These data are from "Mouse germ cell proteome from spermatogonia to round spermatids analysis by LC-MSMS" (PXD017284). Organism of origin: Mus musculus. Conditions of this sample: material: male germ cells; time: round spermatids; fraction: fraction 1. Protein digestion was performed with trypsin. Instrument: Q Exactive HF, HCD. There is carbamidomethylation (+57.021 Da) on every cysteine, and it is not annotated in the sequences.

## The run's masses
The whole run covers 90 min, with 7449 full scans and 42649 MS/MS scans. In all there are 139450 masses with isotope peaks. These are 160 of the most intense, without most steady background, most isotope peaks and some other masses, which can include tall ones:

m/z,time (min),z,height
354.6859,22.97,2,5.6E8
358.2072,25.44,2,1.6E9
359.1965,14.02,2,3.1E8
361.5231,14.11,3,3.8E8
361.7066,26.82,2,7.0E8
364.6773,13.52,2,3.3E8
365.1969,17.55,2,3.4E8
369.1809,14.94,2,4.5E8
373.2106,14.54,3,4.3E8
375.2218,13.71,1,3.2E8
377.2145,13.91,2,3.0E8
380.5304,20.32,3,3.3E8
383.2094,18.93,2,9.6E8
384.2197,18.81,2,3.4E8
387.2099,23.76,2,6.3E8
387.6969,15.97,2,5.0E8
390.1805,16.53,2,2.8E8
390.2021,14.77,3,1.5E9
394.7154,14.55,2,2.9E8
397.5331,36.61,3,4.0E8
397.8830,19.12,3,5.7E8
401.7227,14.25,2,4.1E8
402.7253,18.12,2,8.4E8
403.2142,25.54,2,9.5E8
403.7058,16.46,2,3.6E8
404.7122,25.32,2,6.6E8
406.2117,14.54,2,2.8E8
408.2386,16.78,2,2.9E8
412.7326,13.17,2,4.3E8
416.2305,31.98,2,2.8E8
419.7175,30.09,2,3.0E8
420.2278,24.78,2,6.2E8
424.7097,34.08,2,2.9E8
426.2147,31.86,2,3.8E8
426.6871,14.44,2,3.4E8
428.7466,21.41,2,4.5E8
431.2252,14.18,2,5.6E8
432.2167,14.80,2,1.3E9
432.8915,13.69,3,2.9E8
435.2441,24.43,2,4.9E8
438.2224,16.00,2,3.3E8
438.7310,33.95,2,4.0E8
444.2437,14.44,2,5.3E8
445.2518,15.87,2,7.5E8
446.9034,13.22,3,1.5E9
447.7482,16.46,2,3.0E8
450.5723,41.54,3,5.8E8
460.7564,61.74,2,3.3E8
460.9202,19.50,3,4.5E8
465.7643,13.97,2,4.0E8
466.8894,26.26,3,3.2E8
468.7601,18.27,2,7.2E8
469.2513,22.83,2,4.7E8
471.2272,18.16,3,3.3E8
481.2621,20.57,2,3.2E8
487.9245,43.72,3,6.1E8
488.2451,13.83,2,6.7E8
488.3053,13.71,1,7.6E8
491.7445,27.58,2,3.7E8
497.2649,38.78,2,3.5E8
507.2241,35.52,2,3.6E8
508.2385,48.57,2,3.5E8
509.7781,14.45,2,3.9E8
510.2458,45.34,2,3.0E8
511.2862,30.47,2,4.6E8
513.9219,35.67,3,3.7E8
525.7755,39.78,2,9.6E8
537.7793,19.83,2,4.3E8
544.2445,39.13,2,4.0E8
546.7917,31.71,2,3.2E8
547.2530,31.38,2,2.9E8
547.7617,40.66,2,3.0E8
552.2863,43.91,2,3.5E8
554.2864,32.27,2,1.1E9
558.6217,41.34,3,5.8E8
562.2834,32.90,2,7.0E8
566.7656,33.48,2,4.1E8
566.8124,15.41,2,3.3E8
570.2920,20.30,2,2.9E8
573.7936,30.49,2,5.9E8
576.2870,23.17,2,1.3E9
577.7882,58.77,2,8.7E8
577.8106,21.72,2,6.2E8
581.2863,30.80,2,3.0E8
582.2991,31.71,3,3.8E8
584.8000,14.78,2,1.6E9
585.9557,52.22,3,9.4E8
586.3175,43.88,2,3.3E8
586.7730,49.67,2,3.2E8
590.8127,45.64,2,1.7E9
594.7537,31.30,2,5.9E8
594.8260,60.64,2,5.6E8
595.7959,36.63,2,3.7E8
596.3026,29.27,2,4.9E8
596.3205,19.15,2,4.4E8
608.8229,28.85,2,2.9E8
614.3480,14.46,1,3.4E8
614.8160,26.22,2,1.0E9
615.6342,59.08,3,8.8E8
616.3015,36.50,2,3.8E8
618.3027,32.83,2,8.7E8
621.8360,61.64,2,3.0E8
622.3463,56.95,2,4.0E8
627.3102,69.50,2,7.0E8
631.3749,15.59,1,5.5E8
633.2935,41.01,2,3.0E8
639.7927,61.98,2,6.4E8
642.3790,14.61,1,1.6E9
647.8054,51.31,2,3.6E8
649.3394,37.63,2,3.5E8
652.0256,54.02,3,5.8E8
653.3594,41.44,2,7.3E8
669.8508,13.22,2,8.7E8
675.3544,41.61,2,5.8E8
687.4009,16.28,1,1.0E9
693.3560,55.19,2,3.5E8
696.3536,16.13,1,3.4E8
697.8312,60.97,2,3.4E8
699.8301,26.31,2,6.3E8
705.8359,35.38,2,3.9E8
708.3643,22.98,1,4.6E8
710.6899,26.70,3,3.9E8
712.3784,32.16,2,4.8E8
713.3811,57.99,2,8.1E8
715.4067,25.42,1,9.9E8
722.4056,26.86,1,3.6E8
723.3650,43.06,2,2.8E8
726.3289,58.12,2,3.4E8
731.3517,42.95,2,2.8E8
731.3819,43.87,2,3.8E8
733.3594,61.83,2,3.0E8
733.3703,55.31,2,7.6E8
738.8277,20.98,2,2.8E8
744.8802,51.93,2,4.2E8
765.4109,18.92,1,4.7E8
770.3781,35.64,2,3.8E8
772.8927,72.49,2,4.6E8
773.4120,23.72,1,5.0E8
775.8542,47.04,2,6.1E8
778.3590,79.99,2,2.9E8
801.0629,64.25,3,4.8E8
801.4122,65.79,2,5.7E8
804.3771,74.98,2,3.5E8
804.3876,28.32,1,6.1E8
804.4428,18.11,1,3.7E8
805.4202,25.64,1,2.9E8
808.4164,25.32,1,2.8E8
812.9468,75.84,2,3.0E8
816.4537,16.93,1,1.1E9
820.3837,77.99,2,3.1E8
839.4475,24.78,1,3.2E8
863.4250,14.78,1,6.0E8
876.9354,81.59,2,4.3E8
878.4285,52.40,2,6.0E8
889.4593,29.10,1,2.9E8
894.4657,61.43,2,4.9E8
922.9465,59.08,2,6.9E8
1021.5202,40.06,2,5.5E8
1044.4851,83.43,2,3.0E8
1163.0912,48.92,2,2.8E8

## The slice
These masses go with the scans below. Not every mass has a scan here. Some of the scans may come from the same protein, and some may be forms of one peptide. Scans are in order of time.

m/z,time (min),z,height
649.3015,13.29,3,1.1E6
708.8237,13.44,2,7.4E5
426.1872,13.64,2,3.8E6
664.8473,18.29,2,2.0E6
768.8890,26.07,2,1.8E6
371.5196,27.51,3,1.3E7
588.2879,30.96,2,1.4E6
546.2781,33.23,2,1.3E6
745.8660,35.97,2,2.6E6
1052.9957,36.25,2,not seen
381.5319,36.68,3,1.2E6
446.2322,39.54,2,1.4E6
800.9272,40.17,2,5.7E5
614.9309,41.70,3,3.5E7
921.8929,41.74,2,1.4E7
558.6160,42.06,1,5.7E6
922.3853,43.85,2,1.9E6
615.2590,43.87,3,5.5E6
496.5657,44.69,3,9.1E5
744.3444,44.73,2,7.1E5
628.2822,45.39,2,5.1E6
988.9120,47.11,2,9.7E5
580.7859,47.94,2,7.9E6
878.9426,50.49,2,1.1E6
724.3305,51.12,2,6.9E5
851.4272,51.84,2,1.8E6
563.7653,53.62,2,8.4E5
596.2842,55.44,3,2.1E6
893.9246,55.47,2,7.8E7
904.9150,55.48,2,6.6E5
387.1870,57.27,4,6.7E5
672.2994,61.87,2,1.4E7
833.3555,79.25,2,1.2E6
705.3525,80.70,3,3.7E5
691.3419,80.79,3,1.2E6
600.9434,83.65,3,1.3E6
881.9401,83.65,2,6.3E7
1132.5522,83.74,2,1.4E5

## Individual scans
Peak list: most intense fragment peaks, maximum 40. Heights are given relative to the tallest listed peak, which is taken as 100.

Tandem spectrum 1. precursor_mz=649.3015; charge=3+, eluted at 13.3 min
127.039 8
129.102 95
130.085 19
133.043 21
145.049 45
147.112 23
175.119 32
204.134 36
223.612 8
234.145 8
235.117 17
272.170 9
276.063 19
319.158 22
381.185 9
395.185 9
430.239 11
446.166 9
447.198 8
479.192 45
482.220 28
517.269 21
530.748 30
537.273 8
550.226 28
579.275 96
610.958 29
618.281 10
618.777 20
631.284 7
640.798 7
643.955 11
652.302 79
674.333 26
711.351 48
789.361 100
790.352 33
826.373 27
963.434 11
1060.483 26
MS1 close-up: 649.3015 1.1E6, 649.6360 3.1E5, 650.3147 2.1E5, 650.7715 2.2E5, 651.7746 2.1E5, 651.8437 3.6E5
Top candidate: DAPRPDHPPHDGHSPASR (99%)
Fragment matches: {"175.12": "y1", "235.12": "int(HP)", "319.16": "y6-17^2", "395.19": "b7^2", "430.24": "y4", "447.20": "int(PDHP)", "482.22": "y9^2", "517.27": "y5", "530.75": "y10^2", "537.27": "b5", "579.28": "y11^2", "610.96": "y17^3", "618.28": "b11^2", "652.30": "b6", "711.35": "y7", "789.36": "b7", "826.37": "y8", "963.43": "y9", "1060.48": "y10"}

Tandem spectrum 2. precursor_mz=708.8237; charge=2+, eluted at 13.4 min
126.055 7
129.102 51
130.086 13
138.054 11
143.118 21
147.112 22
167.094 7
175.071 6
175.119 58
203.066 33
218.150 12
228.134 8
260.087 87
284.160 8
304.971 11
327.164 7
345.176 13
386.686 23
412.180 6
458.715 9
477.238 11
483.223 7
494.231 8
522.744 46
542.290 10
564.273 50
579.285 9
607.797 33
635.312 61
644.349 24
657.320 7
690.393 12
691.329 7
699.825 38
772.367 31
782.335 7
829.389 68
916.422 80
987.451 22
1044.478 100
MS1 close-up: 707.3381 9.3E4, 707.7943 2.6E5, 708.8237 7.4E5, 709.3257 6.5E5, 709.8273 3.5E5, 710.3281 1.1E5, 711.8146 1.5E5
Top candidate: SDGLGASGHASSTNR (99%)
Fragment matches: {"175.07": "a2", "175.12": "y1", "203.07": "b2", "228.13": "int(GLG)", "260.09": "b3", "386.69": "y7^2", "412.18": "b5-18", "458.72": "y9^2", "477.24": "y4", "483.22": "b6-18", "494.23": "y10^2", "522.74": "y11^2", "564.27": "y5", "579.29": "y12^2", "607.80": "y13^2", "635.31": "y6", "699.83": "prec-18^2", "772.37": "y7", "782.34": "b9", "829.39": "y8", "916.42": "y9", "987.45": "y10", "1044.48": "y11"}

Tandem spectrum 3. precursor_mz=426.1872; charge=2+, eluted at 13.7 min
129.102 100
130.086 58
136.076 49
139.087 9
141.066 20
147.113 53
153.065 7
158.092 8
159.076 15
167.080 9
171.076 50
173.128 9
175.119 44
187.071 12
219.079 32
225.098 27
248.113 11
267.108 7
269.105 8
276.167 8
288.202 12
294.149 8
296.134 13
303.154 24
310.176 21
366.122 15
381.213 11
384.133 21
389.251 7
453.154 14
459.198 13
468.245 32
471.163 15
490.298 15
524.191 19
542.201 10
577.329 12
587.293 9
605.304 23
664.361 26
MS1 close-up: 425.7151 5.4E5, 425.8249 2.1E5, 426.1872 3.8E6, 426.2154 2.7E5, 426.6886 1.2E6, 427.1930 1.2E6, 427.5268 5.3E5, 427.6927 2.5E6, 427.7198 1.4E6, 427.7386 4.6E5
Top candidate: DMHSAYK (99%)
Fragment matches: {"129.10": "y1-18", "130.09": "y1-17", "136.08": "immonium Y", "141.07": "int(SA-18)", "147.11": "y1", "159.08": "int(SA)", "219.08": "a2", "225.10": "int(HS)", "269.11": "int(MH)", "294.15": "y5-18^2", "296.13": "int(HSA)", "303.15": "y5^2", "310.18": "y2", "366.12": "b3-18", "381.21": "y3", "384.13": "b3", "453.15": "b4-18", "459.20": "int(HSAY)", "468.25": "y4", "471.16": "b4", "524.19": "b5-18", "542.20": "b5", "587.29": "y5-18", "605.30": "y5"}

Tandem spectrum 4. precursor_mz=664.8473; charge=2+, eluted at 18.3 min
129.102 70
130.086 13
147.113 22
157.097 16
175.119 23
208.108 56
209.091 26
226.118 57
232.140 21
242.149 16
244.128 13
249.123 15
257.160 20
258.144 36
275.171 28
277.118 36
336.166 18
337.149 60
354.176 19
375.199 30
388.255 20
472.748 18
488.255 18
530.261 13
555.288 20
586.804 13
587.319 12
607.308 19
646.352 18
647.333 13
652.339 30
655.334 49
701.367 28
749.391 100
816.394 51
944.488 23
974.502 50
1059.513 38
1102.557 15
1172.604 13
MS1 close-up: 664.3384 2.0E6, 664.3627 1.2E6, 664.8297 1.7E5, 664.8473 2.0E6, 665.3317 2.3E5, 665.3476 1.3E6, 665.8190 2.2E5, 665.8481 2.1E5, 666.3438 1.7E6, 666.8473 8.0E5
Top candidate: GVIDKDNVNQAR (99%)
Fragment matches: {"129.10": "a2", "157.10": "b2", "175.12": "y1", "472.75": "y8^2", "488.26": "y4", "530.26": "y9^2", "586.80": "y10^2", "587.32": "y5", "701.37": "y6", "816.39": "y7", "944.49": "y8", "1059.51": "y9", "1172.60": "y10"}

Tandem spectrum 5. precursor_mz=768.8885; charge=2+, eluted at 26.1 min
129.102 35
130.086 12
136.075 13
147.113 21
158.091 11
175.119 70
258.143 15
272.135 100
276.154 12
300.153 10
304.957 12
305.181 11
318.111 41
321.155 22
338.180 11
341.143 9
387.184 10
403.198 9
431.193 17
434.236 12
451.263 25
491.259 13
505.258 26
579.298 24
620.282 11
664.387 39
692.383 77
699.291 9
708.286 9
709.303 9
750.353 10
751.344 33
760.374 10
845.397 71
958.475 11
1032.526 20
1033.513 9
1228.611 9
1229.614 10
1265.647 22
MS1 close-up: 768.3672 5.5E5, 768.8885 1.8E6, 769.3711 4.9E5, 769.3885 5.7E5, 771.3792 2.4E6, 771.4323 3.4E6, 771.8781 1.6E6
Top candidate: RN(+0.98)GLHLPQDTQEK (90%)
Fragment matches: {"129.10": "y1-18", "130.09": "y1-17", "147.11": "y1", "258.14": "y2-18", "272.14": "b2", "276.15": "y2", "338.18": "b6-17^2", "341.14": "int(PQD)", "387.18": "y3-17", "505.26": "y4", "579.30": "b5", "620.28": "y5", "664.39": "a6", "692.38": "b6", "699.29": "int(PQDTQE)", "760.37": "prec-17^2", "845.40": "y7", "958.48": "y8", "1032.53": "b9", "1265.65": "y11"}

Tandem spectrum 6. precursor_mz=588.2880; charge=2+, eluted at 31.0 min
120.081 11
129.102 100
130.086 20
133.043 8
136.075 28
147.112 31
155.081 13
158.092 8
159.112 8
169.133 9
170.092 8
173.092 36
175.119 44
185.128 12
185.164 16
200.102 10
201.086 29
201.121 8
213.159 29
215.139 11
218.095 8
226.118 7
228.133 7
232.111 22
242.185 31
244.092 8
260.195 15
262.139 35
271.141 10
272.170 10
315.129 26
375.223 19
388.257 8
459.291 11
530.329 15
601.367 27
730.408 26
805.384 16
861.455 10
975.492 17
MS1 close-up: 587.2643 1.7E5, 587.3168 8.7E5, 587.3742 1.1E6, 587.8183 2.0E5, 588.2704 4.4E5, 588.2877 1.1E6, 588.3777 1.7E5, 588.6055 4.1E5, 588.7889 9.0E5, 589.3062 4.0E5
Top candidate: AENMEAAAQLK (99%)
Fragment matches: {"129.10": "y1-18", "130.09": "y1-17", "147.11": "y1", "173.09": "a2", "201.09": "b2", "242.19": "y2-18", "260.20": "y2", "271.14": "int(AAQ)", "315.13": "b3", "388.26": "y3", "459.29": "y4", "530.33": "y5", "601.37": "y6", "730.41": "y7", "861.46": "y8", "975.49": "y9"}

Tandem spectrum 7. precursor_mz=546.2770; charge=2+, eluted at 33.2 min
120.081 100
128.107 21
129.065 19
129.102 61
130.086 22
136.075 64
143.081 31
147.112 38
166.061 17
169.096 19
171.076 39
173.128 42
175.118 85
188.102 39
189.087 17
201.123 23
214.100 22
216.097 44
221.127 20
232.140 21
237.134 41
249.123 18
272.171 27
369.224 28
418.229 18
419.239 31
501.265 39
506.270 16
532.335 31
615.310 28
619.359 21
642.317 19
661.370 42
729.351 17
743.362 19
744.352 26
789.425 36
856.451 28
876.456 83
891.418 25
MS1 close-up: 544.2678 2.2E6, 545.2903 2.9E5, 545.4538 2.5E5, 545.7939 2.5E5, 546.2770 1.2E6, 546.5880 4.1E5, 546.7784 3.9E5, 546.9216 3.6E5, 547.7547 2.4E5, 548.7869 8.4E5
Top candidate: NTSQEIMLR (99%)
Fragment matches: {"175.12": "y1", "188.10": "a2", "216.10": "b2", "419.24": "y3", "661.37": "y5", "789.43": "y6", "876.46": "y7"}

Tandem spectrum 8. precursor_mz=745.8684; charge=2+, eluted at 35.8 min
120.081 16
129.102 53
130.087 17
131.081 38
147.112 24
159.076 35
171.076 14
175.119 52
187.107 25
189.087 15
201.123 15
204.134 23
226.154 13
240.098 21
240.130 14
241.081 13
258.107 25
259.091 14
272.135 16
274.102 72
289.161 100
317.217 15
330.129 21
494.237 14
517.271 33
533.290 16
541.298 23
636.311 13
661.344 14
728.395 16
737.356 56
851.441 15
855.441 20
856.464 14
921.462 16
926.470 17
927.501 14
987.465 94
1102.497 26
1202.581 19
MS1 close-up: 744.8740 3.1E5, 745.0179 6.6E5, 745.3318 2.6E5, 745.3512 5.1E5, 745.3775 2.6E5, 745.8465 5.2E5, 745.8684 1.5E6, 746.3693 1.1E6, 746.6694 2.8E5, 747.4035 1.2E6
Top candidate: RQQAELEAFENR (90%)
Fragment matches: {"120.08": "immonium F", "175.12": "y1", "272.14": "y2-17", "289.16": "y2", "636.31": "y5", "737.36": "prec-17^2", "855.44": "b7", "926.47": "b8", "1202.58": "b10"}

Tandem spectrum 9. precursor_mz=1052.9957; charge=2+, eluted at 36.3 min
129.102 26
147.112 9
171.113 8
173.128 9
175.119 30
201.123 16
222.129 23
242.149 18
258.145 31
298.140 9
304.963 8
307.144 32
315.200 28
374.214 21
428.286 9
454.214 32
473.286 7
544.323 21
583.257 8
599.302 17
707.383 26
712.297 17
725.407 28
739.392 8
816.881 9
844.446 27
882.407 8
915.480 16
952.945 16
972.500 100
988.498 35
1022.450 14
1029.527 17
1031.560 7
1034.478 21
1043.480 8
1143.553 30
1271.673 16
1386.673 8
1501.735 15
Top candidate: SLGVDMDDKNNAHYAVQAR via the M+1 peak (99%)
Fragment matches: {"173.13": "a2", "175.12": "y1", "201.12": "b2", "258.15": "b3", "374.21": "y3", "473.29": "y4", "544.32": "y5", "707.38": "y6", "816.88": "y14^2", "844.45": "y7", "915.48": "y8", "1029.53": "y9", "1043.48": "prec-18^2", "1143.55": "y10", "1271.67": "y11", "1386.67": "y12", "1501.74": "y13"}

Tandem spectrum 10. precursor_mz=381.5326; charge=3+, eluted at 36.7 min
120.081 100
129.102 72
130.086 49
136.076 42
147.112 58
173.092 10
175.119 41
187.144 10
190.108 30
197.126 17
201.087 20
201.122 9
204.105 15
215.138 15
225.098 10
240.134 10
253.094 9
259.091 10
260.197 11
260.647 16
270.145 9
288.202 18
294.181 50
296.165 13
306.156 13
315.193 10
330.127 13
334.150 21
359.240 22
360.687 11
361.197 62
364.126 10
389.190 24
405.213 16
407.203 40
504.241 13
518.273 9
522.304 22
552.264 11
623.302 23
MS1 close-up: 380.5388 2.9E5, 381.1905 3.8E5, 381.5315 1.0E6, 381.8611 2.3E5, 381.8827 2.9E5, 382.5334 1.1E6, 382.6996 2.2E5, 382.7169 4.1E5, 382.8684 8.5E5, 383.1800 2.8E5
Top candidate: KFVFSTEER (15%); PVAEEDELLK (5%)
More than one sequence is compatible with the scan.
Fragment matches (top candidate): {"120.08": "immonium F", "175.12": "y1", "296.17": "b5-18^2", "522.30": "b4"}

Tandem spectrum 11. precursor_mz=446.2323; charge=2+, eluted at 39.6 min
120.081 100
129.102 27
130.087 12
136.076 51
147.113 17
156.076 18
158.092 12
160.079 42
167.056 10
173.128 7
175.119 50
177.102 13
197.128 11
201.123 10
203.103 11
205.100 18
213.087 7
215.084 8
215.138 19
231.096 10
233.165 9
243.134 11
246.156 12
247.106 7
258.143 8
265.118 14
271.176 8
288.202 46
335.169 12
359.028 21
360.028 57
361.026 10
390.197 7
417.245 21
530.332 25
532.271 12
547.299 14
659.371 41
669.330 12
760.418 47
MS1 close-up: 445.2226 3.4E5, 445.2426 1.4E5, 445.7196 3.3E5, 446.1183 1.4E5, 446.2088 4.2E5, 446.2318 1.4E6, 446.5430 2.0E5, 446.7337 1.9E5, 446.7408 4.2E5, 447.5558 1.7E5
Top candidate: MTELELR (99%)
Fragment matches: {"158.09": "y1-17", "175.12": "y1", "205.10": "a2", "215.08": "b2-18", "271.18": "y2-17", "288.20": "y2", "417.25": "y3", "530.33": "y4", "659.37": "y5", "760.42": "y6"}

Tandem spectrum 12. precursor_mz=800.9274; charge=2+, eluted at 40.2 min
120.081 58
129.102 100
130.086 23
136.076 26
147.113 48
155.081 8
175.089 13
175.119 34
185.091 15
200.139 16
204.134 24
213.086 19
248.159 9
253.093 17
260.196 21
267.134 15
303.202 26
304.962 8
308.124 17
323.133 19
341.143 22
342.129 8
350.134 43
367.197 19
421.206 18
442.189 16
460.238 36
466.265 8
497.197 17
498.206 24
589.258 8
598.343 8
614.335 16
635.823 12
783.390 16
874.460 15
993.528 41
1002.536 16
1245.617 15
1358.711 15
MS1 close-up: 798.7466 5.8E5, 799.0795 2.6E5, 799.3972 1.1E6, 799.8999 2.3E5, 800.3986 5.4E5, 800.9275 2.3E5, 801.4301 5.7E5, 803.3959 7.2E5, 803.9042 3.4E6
Top candidate: KNIEELTQANEALK (90%)
Fragment matches: {"129.10": "y1-18", "130.09": "y1-17", "147.11": "y1", "260.20": "y2", "874.46": "y8", "1245.62": "y11", "1358.71": "y12"}

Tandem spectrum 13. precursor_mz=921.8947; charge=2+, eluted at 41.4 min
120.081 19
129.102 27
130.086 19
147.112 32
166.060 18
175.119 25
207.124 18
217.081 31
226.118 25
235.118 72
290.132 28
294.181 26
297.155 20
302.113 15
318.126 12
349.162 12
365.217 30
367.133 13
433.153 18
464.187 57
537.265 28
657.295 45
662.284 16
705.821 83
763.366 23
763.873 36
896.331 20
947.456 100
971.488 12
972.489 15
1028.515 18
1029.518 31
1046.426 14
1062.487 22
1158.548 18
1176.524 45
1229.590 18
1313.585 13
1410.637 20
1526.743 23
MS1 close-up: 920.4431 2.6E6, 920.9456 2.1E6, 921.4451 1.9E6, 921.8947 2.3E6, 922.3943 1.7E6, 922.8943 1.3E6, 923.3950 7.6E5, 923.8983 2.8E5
Top candidate: MWDPHNDPNAQGDAFK (99%)
Fragment matches: {"120.08": "immonium F", "129.10": "y1-18", "130.09": "y1-17", "147.11": "y1", "207.12": "int(PH-28)", "235.12": "int(PH)", "290.13": "a2", "294.18": "y2", "302.11": "int(WD)", "318.13": "b2", "349.16": "int(PHN)", "365.22": "y3", "367.13": "int(HND)", "433.15": "b3", "464.19": "int(DPHN)", "537.27": "y5", "657.30": "y12^2", "705.82": "y13^2", "896.33": "b7", "947.46": "y9", "1062.49": "y10", "1176.52": "y11", "1313.59": "y12", "1410.64": "y13"}

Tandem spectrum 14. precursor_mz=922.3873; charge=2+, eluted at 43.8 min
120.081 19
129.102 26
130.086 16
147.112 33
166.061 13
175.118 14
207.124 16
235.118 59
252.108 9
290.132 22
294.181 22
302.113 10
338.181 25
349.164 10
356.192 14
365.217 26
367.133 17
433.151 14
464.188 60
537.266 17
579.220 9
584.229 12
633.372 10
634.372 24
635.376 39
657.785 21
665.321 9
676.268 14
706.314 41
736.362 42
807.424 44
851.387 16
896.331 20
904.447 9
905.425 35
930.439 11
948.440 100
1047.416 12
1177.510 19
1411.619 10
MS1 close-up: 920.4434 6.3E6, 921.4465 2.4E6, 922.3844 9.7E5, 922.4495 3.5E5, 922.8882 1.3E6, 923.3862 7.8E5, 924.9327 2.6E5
Relative to scan 13, this peptide measures about 0.99 Da heavier. Recurring here: that scan's b3, b7, y1, y2, y3 and y5. Shifted by that mass, divided by the ion's charge: that scan's y9 to 948.44, y11 to 1177.51, y12^2 to 657.79, y13 to 1411.62, y13^2 to 706.31.
Top candidate: MWDPHNDPN(+0.98)AQGDAFK (99%)
Fragment matches: {"120.08": "immonium F", "129.10": "y1-18", "130.09": "y1-17", "147.11": "y1", "207.12": "int(PH-28)", "235.12": "int(PH)", "252.11": "int(HN)", "290.13": "a2", "294.18": "y2", "302.11": "int(WD)", "365.22": "y3", "367.13": "int(HND)", "433.15": "b3", "464.19": "int(DPHN)", "537.27": "y5", "584.23": "int(PN(+0.98)AQGD)", "657.79": "y12^2", "665.32": "y6", "676.27": "int(PHNDPN(+0.98))", "706.31": "y13^2", "736.36": "y7", "851.39": "y8", "896.33": "b7", "948.44": "y9", "1177.51": "y11", "1411.62": "y13"}

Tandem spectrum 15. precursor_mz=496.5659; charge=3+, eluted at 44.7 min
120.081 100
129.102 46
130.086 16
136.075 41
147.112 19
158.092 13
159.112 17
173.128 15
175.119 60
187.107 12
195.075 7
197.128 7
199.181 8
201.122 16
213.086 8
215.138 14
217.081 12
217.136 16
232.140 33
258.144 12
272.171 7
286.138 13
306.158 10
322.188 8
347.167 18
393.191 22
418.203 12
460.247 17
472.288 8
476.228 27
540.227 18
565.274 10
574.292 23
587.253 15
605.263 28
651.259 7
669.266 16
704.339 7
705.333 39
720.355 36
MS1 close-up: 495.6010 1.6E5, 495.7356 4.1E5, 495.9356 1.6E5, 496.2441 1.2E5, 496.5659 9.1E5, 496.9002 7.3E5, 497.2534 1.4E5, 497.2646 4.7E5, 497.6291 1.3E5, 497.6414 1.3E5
Top candidate: KLSEFDVEM(+15.99)SMR (99%)
Fragment matches: {"120.08": "immonium F", "158.09": "y1-17", "175.12": "y1", "306.16": "y2", "393.19": "y3", "476.23": "y4-64", "540.23": "y4", "651.26": "y5-18", "669.27": "y5", "704.34": "y6-64", "720.36": "b6"}

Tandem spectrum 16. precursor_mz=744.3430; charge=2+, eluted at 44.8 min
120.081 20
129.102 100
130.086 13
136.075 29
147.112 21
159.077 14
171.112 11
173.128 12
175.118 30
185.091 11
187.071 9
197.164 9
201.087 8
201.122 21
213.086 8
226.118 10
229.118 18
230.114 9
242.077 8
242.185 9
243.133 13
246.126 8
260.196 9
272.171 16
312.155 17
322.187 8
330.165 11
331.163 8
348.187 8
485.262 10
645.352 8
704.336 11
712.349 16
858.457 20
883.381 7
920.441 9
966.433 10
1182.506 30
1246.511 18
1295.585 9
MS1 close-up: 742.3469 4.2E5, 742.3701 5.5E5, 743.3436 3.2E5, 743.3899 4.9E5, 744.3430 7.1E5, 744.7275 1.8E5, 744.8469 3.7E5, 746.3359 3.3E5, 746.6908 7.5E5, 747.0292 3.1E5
Top candidate: KLSEFDVEM(+15.99)SMR (55%); KLSEFDVEMSM(+15.99)R (35%)
The peaks do not settle the modification site.
Fragment matches (top candidate): {"120.08": "immonium F", "175.12": "y1", "242.19": "b2", "704.34": "y6-64", "712.35": "prec-64^2", "883.38": "y7", "966.43": "y8-64", "1182.51": "y10-64", "1246.51": "y10", "1295.59": "b11-18"}

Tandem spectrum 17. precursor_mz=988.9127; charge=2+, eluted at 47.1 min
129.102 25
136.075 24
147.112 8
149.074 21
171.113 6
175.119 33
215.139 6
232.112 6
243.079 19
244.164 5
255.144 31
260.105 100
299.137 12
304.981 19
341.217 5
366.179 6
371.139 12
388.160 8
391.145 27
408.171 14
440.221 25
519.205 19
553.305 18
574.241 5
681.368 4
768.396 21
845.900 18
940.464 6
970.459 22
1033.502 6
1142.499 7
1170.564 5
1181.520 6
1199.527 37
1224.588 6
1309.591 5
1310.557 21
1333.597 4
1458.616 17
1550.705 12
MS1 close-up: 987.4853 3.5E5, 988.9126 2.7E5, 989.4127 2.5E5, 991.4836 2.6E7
Top candidate: MQMQMQGGDSDSGALGQHV (99%)
Fragment matches: {"171.11": "int(LG)", "232.11": "a2", "243.08": "b2-17", "255.14": "y2", "260.11": "b2", "366.18": "y3-17", "388.16": "int(QMQ)", "391.15": "b3", "440.22": "y4", "519.21": "b4", "553.31": "y5", "681.37": "y7", "768.40": "y8", "970.46": "y10", "1142.50": "y12", "1181.52": "y13-18", "1199.53": "y13", "1309.59": "y14-18", "1310.56": "y14-17", "1458.62": "y15"}

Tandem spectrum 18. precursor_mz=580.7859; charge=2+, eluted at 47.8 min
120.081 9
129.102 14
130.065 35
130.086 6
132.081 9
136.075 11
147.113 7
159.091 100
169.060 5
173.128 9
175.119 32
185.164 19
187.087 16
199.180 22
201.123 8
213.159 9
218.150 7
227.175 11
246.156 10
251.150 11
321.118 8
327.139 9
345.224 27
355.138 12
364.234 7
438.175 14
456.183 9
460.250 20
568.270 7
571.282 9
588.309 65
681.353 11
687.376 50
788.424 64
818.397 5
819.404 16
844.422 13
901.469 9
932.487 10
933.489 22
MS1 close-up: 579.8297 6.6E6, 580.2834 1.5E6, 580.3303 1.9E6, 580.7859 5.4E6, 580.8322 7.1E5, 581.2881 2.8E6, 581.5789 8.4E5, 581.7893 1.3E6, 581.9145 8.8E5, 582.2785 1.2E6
Top candidate: EGWTVQDVAR (99%)
Fragment matches: {"159.09": "immonium W", "169.06": "b2-18", "173.13": "int(TV-28)", "175.12": "y1", "201.12": "int(TV)", "246.16": "y2", "345.22": "y3", "355.14": "b3-18", "456.18": "b4-18", "460.25": "y4", "571.28": "y5-17", "588.31": "y5", "687.38": "y6", "788.42": "y7"}

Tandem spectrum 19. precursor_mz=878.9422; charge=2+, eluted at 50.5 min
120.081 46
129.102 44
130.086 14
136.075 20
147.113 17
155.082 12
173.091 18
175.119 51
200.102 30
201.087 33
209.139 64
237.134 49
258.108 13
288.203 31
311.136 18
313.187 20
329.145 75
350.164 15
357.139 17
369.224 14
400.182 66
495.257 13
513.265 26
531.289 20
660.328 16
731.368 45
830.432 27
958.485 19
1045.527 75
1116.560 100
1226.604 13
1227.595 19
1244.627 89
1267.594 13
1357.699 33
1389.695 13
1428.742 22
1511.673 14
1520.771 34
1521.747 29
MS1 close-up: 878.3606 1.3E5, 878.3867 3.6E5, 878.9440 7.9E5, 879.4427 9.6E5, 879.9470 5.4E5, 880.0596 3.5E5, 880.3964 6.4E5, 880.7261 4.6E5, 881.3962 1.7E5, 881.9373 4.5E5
Top candidate: AEQALQASQVAENELR (99%)
Fragment matches: {"173.09": "a2", "175.12": "y1", "200.10": "int(QA)", "201.09": "b2", "258.11": "int(EQ)", "288.20": "y2", "311.14": "b3-18", "313.19": "int(QAL)", "329.15": "b3", "400.18": "b4", "495.26": "b5-18", "513.27": "b5", "531.29": "y4", "660.33": "y5", "731.37": "y6", "830.43": "y7", "958.49": "y8", "1045.53": "y9", "1116.56": "y10", "1226.60": "b12", "1227.60": "y11-17", "1244.63": "y11", "1357.70": "y12", "1428.74": "y13"}

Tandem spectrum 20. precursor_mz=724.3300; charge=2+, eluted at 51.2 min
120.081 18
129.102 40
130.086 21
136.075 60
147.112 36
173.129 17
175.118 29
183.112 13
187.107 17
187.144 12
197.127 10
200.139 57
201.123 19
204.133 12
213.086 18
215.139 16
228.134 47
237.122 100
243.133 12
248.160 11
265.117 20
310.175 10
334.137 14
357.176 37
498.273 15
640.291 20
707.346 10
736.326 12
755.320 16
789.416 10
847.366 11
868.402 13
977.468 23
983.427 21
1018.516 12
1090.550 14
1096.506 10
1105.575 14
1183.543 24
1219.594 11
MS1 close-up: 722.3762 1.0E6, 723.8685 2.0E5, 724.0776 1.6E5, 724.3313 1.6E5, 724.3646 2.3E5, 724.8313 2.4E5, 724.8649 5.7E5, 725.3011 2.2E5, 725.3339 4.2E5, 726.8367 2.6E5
Top candidate: TYSLDLDGGSEYK (99%)
Fragment matches: {"129.10": "y1-18", "130.09": "y1-17", "136.08": "immonium Y", "147.11": "y1", "173.13": "int(SL-28)", "183.11": "int(SL-18)", "201.12": "int(SL)", "237.12": "a2", "265.12": "b2", "310.18": "y2", "334.14": "b3-18", "640.29": "y6", "755.32": "y7", "868.40": "y8", "983.43": "y9", "1096.51": "y10", "1183.54": "y11"}
Likely also present: NLEILQNQTDMK (2+, m/z 723.86): b2 228.13, b3 357.18, y6 736.33, y8 977.47, y9 1090.55, y10 1219.59

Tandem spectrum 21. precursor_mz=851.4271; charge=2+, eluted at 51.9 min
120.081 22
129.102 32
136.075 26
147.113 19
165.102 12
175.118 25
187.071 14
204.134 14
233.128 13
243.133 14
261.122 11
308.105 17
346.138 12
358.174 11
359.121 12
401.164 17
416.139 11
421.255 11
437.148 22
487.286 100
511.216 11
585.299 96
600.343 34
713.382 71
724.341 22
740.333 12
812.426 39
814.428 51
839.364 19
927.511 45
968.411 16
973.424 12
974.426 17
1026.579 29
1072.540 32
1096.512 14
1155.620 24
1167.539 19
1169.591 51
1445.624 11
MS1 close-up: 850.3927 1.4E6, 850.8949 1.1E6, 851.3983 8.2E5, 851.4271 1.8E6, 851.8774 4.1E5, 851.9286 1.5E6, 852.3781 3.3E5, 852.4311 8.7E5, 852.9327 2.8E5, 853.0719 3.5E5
Top candidate: SSN(+0.98)GSLEVLTPEPGSVK (75%)
Fragment matches: {"129.10": "y1-18", "147.11": "y1", "416.14": "b5-18", "487.29": "y5", "713.38": "y7", "814.43": "y8", "927.51": "y9", "1026.58": "y10", "1155.62": "y11"}

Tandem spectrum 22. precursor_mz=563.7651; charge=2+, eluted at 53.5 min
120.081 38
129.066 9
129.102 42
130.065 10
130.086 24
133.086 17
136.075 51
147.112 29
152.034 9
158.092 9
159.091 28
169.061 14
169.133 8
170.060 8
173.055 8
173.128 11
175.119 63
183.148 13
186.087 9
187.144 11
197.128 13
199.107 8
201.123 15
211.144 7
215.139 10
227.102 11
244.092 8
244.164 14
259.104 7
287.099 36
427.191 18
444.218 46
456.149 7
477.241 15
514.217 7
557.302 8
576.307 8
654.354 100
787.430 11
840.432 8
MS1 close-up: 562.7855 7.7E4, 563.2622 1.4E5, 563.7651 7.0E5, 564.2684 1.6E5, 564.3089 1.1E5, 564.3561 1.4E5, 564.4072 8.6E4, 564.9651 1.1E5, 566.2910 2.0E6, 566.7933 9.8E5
Top candidate: N(+0.98)GNWPIPGDR (95%)
Fragment matches: {"158.09": "y1-17", "159.09": "immonium W", "173.06": "b2", "175.12": "y1", "183.15": "int(PI-28)", "211.14": "int(PI)", "259.10": "a3", "287.10": "b3", "427.19": "y4-17", "444.22": "y4", "456.15": "b4-17", "557.30": "y5", "654.35": "y6", "840.43": "y7"}

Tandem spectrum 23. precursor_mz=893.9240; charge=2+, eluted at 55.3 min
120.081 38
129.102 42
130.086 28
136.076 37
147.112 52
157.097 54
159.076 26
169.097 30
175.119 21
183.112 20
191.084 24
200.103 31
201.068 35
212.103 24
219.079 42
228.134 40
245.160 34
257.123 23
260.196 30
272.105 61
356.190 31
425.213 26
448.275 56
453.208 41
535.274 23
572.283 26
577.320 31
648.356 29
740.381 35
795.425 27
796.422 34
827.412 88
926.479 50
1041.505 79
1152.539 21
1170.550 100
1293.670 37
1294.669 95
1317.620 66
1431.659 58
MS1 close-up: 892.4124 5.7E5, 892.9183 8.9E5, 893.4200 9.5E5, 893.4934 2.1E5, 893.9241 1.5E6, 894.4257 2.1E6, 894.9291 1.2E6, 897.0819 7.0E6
Top candidate: VGAQNFEDVSYESTLK (99%)
Fragment matches: {"120.08": "immonium F", "129.10": "a2", "130.09": "y1-17", "136.08": "immonium Y", "147.11": "y1", "157.10": "b2", "200.10": "int(AQ)", "228.13": "b3", "257.12": "int(GAQ)", "260.20": "y2", "356.19": "b4", "448.28": "y4", "453.21": "b5-17", "577.32": "y5", "740.38": "y6", "827.41": "y7", "926.48": "y8", "1041.51": "y9", "1152.54": "y10-18", "1170.55": "y10", "1317.62": "y11", "1431.66": "y12"}

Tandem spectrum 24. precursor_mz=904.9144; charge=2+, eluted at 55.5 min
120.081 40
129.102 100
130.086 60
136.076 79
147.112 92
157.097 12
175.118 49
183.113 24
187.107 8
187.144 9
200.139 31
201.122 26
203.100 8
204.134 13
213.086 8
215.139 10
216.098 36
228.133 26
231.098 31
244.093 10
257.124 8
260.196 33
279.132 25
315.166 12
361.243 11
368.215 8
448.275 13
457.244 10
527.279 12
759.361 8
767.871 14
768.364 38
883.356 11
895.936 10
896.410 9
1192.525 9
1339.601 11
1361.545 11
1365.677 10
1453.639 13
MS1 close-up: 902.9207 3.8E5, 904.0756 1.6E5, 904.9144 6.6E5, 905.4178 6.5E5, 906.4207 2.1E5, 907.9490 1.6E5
Relative to scan 23, this peptide measures about 21.98 Da heavier. The peaks in common include scan 23's b2, b3, y1, y2 and y4. Moved by the same mass: that scan's y10 to 1192.53, y11 to 1339.60, y12 to 1453.64.
Top candidate: VGAQNFEDVSYESTLK and a sodium ion in place of a proton (+21.982 Da), position not fixed by the fragments (90%)
Fragment matches: {"120.08": "immonium F", "129.10": "a2", "130.09": "y1-17", "136.08": "immonium Y", "147.11": "y1", "157.10": "b2", "187.11": "int(VS)", "187.14": "int(TL-28)", "200.14": "a3", "215.14": "int(TL)", "228.13": "b3", "257.12": "int(GAQ)", "260.20": "y2", "361.24": "y3", "448.28": "y4", "883.36": "b8", "896.41": "prec-17^2", "1192.53": "y10", "1339.60": "y11", "1453.64": "y12"}

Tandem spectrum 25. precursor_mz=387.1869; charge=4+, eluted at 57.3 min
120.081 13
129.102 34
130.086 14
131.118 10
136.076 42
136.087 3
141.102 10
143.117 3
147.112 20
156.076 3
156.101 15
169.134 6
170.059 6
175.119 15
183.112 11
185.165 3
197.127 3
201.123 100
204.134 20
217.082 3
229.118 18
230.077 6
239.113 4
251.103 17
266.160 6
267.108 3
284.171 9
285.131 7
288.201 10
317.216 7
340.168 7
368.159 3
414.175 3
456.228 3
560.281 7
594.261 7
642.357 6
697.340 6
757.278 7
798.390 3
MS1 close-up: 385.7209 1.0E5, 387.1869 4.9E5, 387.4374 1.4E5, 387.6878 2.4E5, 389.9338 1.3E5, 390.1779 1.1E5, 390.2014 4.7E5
Top candidate: DILQDYTHEFHK (99%)
Fragment matches: {"120.08": "immonium F", "129.10": "y1-18", "130.09": "y1-17", "136.08": "immonium Y", "147.11": "y1", "201.12": "a2", "229.12": "b2", "239.11": "int(TH)", "266.16": "y2-18", "267.11": "int(HE)", "284.17": "y2", "340.17": "y5-18^2", "414.18": "int(HEF)", "560.28": "y4", "594.26": "y9-17^2", "697.34": "y5", "798.39": "y6"}

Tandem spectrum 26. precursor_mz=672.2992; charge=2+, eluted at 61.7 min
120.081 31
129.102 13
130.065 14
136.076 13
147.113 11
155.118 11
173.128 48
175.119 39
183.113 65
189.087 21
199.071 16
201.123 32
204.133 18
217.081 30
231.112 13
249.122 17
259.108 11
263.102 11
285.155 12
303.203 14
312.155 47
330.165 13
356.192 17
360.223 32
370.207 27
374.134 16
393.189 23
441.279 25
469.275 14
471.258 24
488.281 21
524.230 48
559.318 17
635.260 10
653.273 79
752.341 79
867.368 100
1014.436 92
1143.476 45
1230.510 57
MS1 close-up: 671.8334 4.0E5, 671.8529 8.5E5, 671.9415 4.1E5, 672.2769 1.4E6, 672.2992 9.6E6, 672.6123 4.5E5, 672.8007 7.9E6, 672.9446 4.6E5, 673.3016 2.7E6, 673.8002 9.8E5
Top candidate: LSEFDVEMSMR (99%)
Fragment matches: {"120.08": "immonium F", "173.13": "a2", "175.12": "y1", "183.11": "b2-18", "189.09": "int(SE-28)", "199.07": "int(SE-18)", "201.12": "b2", "217.08": "int(SE)", "263.10": "int(FD)", "312.16": "b3-18", "330.17": "b3", "393.19": "y3", "524.23": "y4", "635.26": "y5-18", "653.27": "y5", "752.34": "y6", "867.37": "y7", "1014.44": "y8", "1143.48": "y9", "1230.51": "y10"}

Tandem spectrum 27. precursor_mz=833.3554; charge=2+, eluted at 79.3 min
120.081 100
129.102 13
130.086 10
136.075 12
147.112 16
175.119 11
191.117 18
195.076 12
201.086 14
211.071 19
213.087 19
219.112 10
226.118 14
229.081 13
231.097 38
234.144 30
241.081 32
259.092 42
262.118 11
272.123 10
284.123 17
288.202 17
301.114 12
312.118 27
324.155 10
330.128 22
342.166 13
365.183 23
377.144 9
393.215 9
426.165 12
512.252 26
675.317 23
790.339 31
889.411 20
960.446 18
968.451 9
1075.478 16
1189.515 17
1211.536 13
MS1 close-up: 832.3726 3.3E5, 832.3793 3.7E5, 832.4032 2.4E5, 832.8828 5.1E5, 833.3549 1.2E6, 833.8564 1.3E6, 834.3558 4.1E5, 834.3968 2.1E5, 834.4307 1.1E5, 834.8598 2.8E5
Top candidate: EEAFNDAVDYFMSK (99%)
Fragment matches: {"120.08": "immonium F", "129.10": "y1-18", "130.09": "y1-17", "136.08": "immonium Y", "147.11": "y1", "191.12": "int(AF-28)", "201.09": "int(EA)", "219.11": "int(AF)", "231.10": "a2", "234.14": "y2", "241.08": "b2-18", "259.09": "b2", "262.12": "int(FN)", "301.11": "int(NDA)", "312.12": "b3-18", "330.13": "b3", "365.18": "y3", "377.14": "int(FND)", "426.17": "int(DYF)", "512.25": "y4", "675.32": "y5", "790.34": "y6", "889.41": "y7", "960.45": "y8", "1075.48": "y9", "1189.52": "y10"}

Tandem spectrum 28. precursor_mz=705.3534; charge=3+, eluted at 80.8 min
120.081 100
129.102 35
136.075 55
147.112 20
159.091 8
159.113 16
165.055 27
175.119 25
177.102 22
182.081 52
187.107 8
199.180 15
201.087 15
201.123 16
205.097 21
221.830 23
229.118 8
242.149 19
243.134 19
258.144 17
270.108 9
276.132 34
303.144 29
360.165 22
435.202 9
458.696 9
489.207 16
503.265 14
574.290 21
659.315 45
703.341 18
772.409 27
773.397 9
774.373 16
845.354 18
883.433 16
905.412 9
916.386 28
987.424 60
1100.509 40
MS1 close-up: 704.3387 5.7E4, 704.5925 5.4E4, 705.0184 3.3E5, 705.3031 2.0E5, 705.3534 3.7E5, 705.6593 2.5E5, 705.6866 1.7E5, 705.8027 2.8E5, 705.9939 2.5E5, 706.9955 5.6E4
Top candidate: KEEEEAEAALLQLGLEGHF via the M+1 peak (99%)
Fragment matches: {"120.08": "immonium F", "201.09": "int(EA)", "242.15": "int(LQ)", "243.13": "int(LE)", "258.14": "b2", "303.14": "y2", "360.17": "y3", "458.70": "b8^2", "489.21": "y4", "659.32": "y6", "845.35": "b7", "883.43": "y8-17", "916.39": "b8", "987.42": "b9", "1100.51": "b10"}

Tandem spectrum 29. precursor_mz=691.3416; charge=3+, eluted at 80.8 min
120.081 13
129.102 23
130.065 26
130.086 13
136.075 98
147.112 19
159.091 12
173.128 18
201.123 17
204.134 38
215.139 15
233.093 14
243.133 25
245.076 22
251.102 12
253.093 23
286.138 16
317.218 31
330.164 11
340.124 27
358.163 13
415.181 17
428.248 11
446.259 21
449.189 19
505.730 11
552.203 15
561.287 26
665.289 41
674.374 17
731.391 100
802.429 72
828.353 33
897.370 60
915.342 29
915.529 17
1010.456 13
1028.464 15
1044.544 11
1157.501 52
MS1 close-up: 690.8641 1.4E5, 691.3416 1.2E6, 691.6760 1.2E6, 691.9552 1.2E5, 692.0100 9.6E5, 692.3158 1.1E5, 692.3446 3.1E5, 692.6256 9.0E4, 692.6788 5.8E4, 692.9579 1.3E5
Top candidate: DHSPDLYSLELAGLDELGK (99%)
Fragment matches: {"129.10": "y1-18", "130.09": "y1-17", "136.08": "immonium Y", "147.11": "y1", "173.13": "int(SL-28)", "201.12": "int(SL)", "204.13": "y2", "215.14": "int(LE-28)", "233.09": "int(YS-18)", "243.13": "int(LE)", "245.08": "int(DE)", "251.10": "int(YS)", "253.09": "b2", "286.14": "int(GLD)", "317.22": "y3", "330.16": "int(SLE)", "340.12": "b3", "358.16": "int(LDE)", "415.18": "int(GLDE)", "428.25": "y4-18", "446.26": "y4", "449.19": "b8-18^2", "505.73": "b9-18^2", "552.20": "b5", "561.29": "y5", "665.29": "b6", "674.37": "y6", "731.39": "y7", "802.43": "y8", "828.35": "b7", "897.37": "b8-18", "1010.46": "b9-18", "1028.46": "b9", "1044.54": "y10", "1157.50": "b10"}

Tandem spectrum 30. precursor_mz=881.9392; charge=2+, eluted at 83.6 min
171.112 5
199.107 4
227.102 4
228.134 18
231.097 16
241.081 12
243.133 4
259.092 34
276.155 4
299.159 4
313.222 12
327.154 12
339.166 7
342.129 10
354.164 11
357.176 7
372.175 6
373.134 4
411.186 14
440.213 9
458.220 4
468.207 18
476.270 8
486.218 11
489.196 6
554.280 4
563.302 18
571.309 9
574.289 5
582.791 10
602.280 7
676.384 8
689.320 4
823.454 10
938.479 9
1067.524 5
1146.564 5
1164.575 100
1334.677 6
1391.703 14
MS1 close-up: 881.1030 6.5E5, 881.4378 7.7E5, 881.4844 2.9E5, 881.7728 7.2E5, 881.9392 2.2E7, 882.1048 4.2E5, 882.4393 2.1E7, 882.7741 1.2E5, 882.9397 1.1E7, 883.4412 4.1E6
Top candidate: EELGGLPEDFLSSLEK (99%)
Fragment matches: {"171.11": "int(LG)", "199.11": "int(PE-28)", "227.10": "int(PE)", "228.13": "int(LGG)", "231.10": "a2", "241.08": "b2-18", "243.13": "int(EL)", "259.09": "b2", "276.16": "y2", "342.13": "int(PED)", "354.16": "b3-18", "357.18": "int(ELGG)", "372.18": "b3", "411.19": "b4-18", "468.21": "b5-18", "476.27": "y4", "486.22": "b5", "489.20": "int(PEDF)", "563.30": "y5", "582.79": "y10^2", "602.28": "int(PEDFL)", "676.38": "y6", "823.45": "y7", "938.48": "y8", "1067.52": "y9", "1146.56": "y10-18", "1164.58": "y10", "1334.68": "y12", "1391.70": "y13"}

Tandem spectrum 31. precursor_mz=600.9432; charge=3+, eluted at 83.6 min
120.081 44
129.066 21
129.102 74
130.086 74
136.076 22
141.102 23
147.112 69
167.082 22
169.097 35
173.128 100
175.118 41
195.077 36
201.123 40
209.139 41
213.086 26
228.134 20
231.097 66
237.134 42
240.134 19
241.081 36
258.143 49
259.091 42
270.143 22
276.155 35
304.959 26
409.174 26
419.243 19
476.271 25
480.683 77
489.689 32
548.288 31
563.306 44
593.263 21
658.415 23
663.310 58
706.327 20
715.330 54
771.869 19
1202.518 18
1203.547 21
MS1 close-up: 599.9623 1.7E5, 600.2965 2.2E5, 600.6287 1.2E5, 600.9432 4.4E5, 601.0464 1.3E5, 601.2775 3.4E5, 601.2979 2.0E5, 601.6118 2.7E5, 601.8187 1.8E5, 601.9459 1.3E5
Top candidate: EELGGLPEDFLSSLEK plus a calcium ion in place of two protons (+37.947 Da), site not determined (40%)
Fragment matches: {"120.08": "immonium F", "129.10": "y1-18", "130.09": "y1-17", "147.11": "y1", "173.13": "int(LS-28)", "201.12": "int(LS)", "228.13": "int(LGG)", "231.10": "a2", "241.08": "b2-18", "258.14": "y2-18", "259.09": "b2", "276.16": "y2", "476.27": "y4", "563.31": "y5", "706.33": "y13-18^2", "715.33": "y13^2", "771.87": "y14^2", "1202.52": "y10"}

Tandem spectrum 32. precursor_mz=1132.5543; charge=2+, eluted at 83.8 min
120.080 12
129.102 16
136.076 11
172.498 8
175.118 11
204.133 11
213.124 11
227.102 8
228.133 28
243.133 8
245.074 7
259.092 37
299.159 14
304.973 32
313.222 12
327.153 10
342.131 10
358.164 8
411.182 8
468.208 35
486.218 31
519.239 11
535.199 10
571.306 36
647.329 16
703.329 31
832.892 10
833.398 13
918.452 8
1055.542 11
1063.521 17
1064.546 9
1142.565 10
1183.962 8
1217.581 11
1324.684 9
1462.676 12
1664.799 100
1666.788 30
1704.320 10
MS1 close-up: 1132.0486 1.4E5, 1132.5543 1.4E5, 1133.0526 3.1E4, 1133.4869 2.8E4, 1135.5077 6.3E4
Top candidate: EELGGLPEDFLSSLEKAEDGK via the M+1 peak (90%)
Fragment matches: {"120.08": "immonium F", "129.10": "y1-18", "204.13": "y2", "227.10": "int(PE)", "228.13": "int(LGG)", "243.13": "int(EL)", "245.07": "int(ED)", "259.09": "b2", "342.13": "int(PED)", "411.18": "b4-18", "468.21": "b5-18", "486.22": "b5", "519.24": "y5", "647.33": "y6", "832.89": "y15^2", "833.40": "y15^2 13C", "1063.52": "y10", "1664.80": "y15"}

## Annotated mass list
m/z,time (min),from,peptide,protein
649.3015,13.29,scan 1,DAPRPDHPPHDGHSPASR,Wdr33
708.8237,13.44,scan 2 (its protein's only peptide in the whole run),SDGLGASGHASSTNR,Btbd8 (rests on one peptide)
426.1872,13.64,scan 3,DMHSAYK,Snrnp70
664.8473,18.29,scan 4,GVIDKDNVNQAR,Pnma1
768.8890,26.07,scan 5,RN(+0.98)GLHLPQDTQEK,Thop1
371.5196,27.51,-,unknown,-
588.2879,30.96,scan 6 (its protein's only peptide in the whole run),AENMEAAAQLK,Ahctf1 (rests on one peptide)
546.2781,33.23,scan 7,NTSQEIMLR,Cenpf
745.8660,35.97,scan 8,RQQAELEAFENR,Nfxl1
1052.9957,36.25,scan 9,SLGVDMDDKNNAHYAVQAR via the M+1 peak,Gtpbp4
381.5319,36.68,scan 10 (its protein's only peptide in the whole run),KFVFSTEER (only a guess),"Trib1, if the peptide is right (rests on one peptide)"
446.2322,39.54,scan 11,MTELELR,Cenpf
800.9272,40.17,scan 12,KNIEELTQANEALK,Cenpf
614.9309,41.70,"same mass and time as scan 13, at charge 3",MWDPHNDPNAQGDAFK,Snrnp70
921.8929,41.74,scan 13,MWDPHNDPNAQGDAFK,Snrnp70
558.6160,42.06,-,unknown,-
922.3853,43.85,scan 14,MWDPHNDPN(+0.98)AQGDAFK,Snrnp70
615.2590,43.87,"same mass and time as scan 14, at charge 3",MWDPHNDPN(+0.98)AQGDAFK,Snrnp70
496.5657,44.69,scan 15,KLSEFDVEM(+15.99)SMR,Thop1
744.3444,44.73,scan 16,KLSEFDVEM(+15.99)SMR (site uncertain),Thop1
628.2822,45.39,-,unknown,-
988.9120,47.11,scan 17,MQMQMQGGDSDSGALGQHV,Septin2
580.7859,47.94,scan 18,EGWTVQDVAR,Pnma1
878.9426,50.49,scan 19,AEQALQASQVAENELR,Cenpf
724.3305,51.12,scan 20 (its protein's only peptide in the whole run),TYSLDLDGGSEYK,Ftsj1 (rests on one peptide)
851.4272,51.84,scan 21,SSN(+0.98)GSLEVLTPEPGSVK (uncertain),"Fsip1, if the peptide is right"
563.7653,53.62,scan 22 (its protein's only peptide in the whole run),N(+0.98)GNWPIPGDR,Atp6ap2 (rests on one peptide)
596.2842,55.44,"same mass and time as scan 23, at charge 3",VGAQNFEDVSYESTLK,Thop1
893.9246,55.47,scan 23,VGAQNFEDVSYESTLK,Thop1
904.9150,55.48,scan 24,"VGAQNFEDVSYESTLK and a sodium ion in place of a proton (+21.982 Da), position not fixed by the fragments",Thop1
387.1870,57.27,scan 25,DILQDYTHEFHK,Gosr1
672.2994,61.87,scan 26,LSEFDVEMSMR,Thop1
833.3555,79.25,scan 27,EEAFNDAVDYFMSK,Fsip1
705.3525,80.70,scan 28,KEEEEAEAALLQLGLEGHF via the M+1 peak,Pnma1
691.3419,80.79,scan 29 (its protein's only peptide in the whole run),DHSPDLYSLELAGLDELGK,Atp6ap2 (rests on one peptide)
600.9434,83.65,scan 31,"EELGGLPEDFLSSLEK, carrying a calcium ion in place of two protons (+37.947 Da) at an undetermined site (only a guess)","Thop1, if the peptide is right"
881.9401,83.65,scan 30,EELGGLPEDFLSSLEK,Thop1
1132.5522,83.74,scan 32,EELGGLPEDFLSSLEKAEDGK via the M+1 peak,Thop1

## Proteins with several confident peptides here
- Scans 3, 13 and 14: 2 peptides of U1 small nuclear ribonucleoprotein 70 kDa (Snrnp70, Q62376). These scans cover residues 88-103 and 156-162 of its 448 residues.
- Scans 4, 18 and 28: 3 peptides of Paraneoplastic antigen Ma1 homolog (Pnma1, Q8C1C8). These scans cover residues 112-121, 279-290 and 335-353 of its 353 residues.
- Scans 5, 15, 16, 23, 24, 26, 30 and 32: 6 peptides of Thimet oligopeptidase (Thop1, Q8C1A5). These scans cover residues 51-66, 104-115, 151-163 and 194-214 of its 687 residues. Scan 31 may belong here too.
- Scans 7, 11, 12 and 19: 4 peptides of Centromere protein F (Cenpf, E9Q3P4). These scans cover residues 287-293, 456-471, 523-531 and 973-986 of its 2997 residues.
- Scans 22 and 29: 2 peptides of Renin receptor (Atp6ap2, Q9CYN9). These scans cover residues 33-42 and 207-225 of its 350 residues.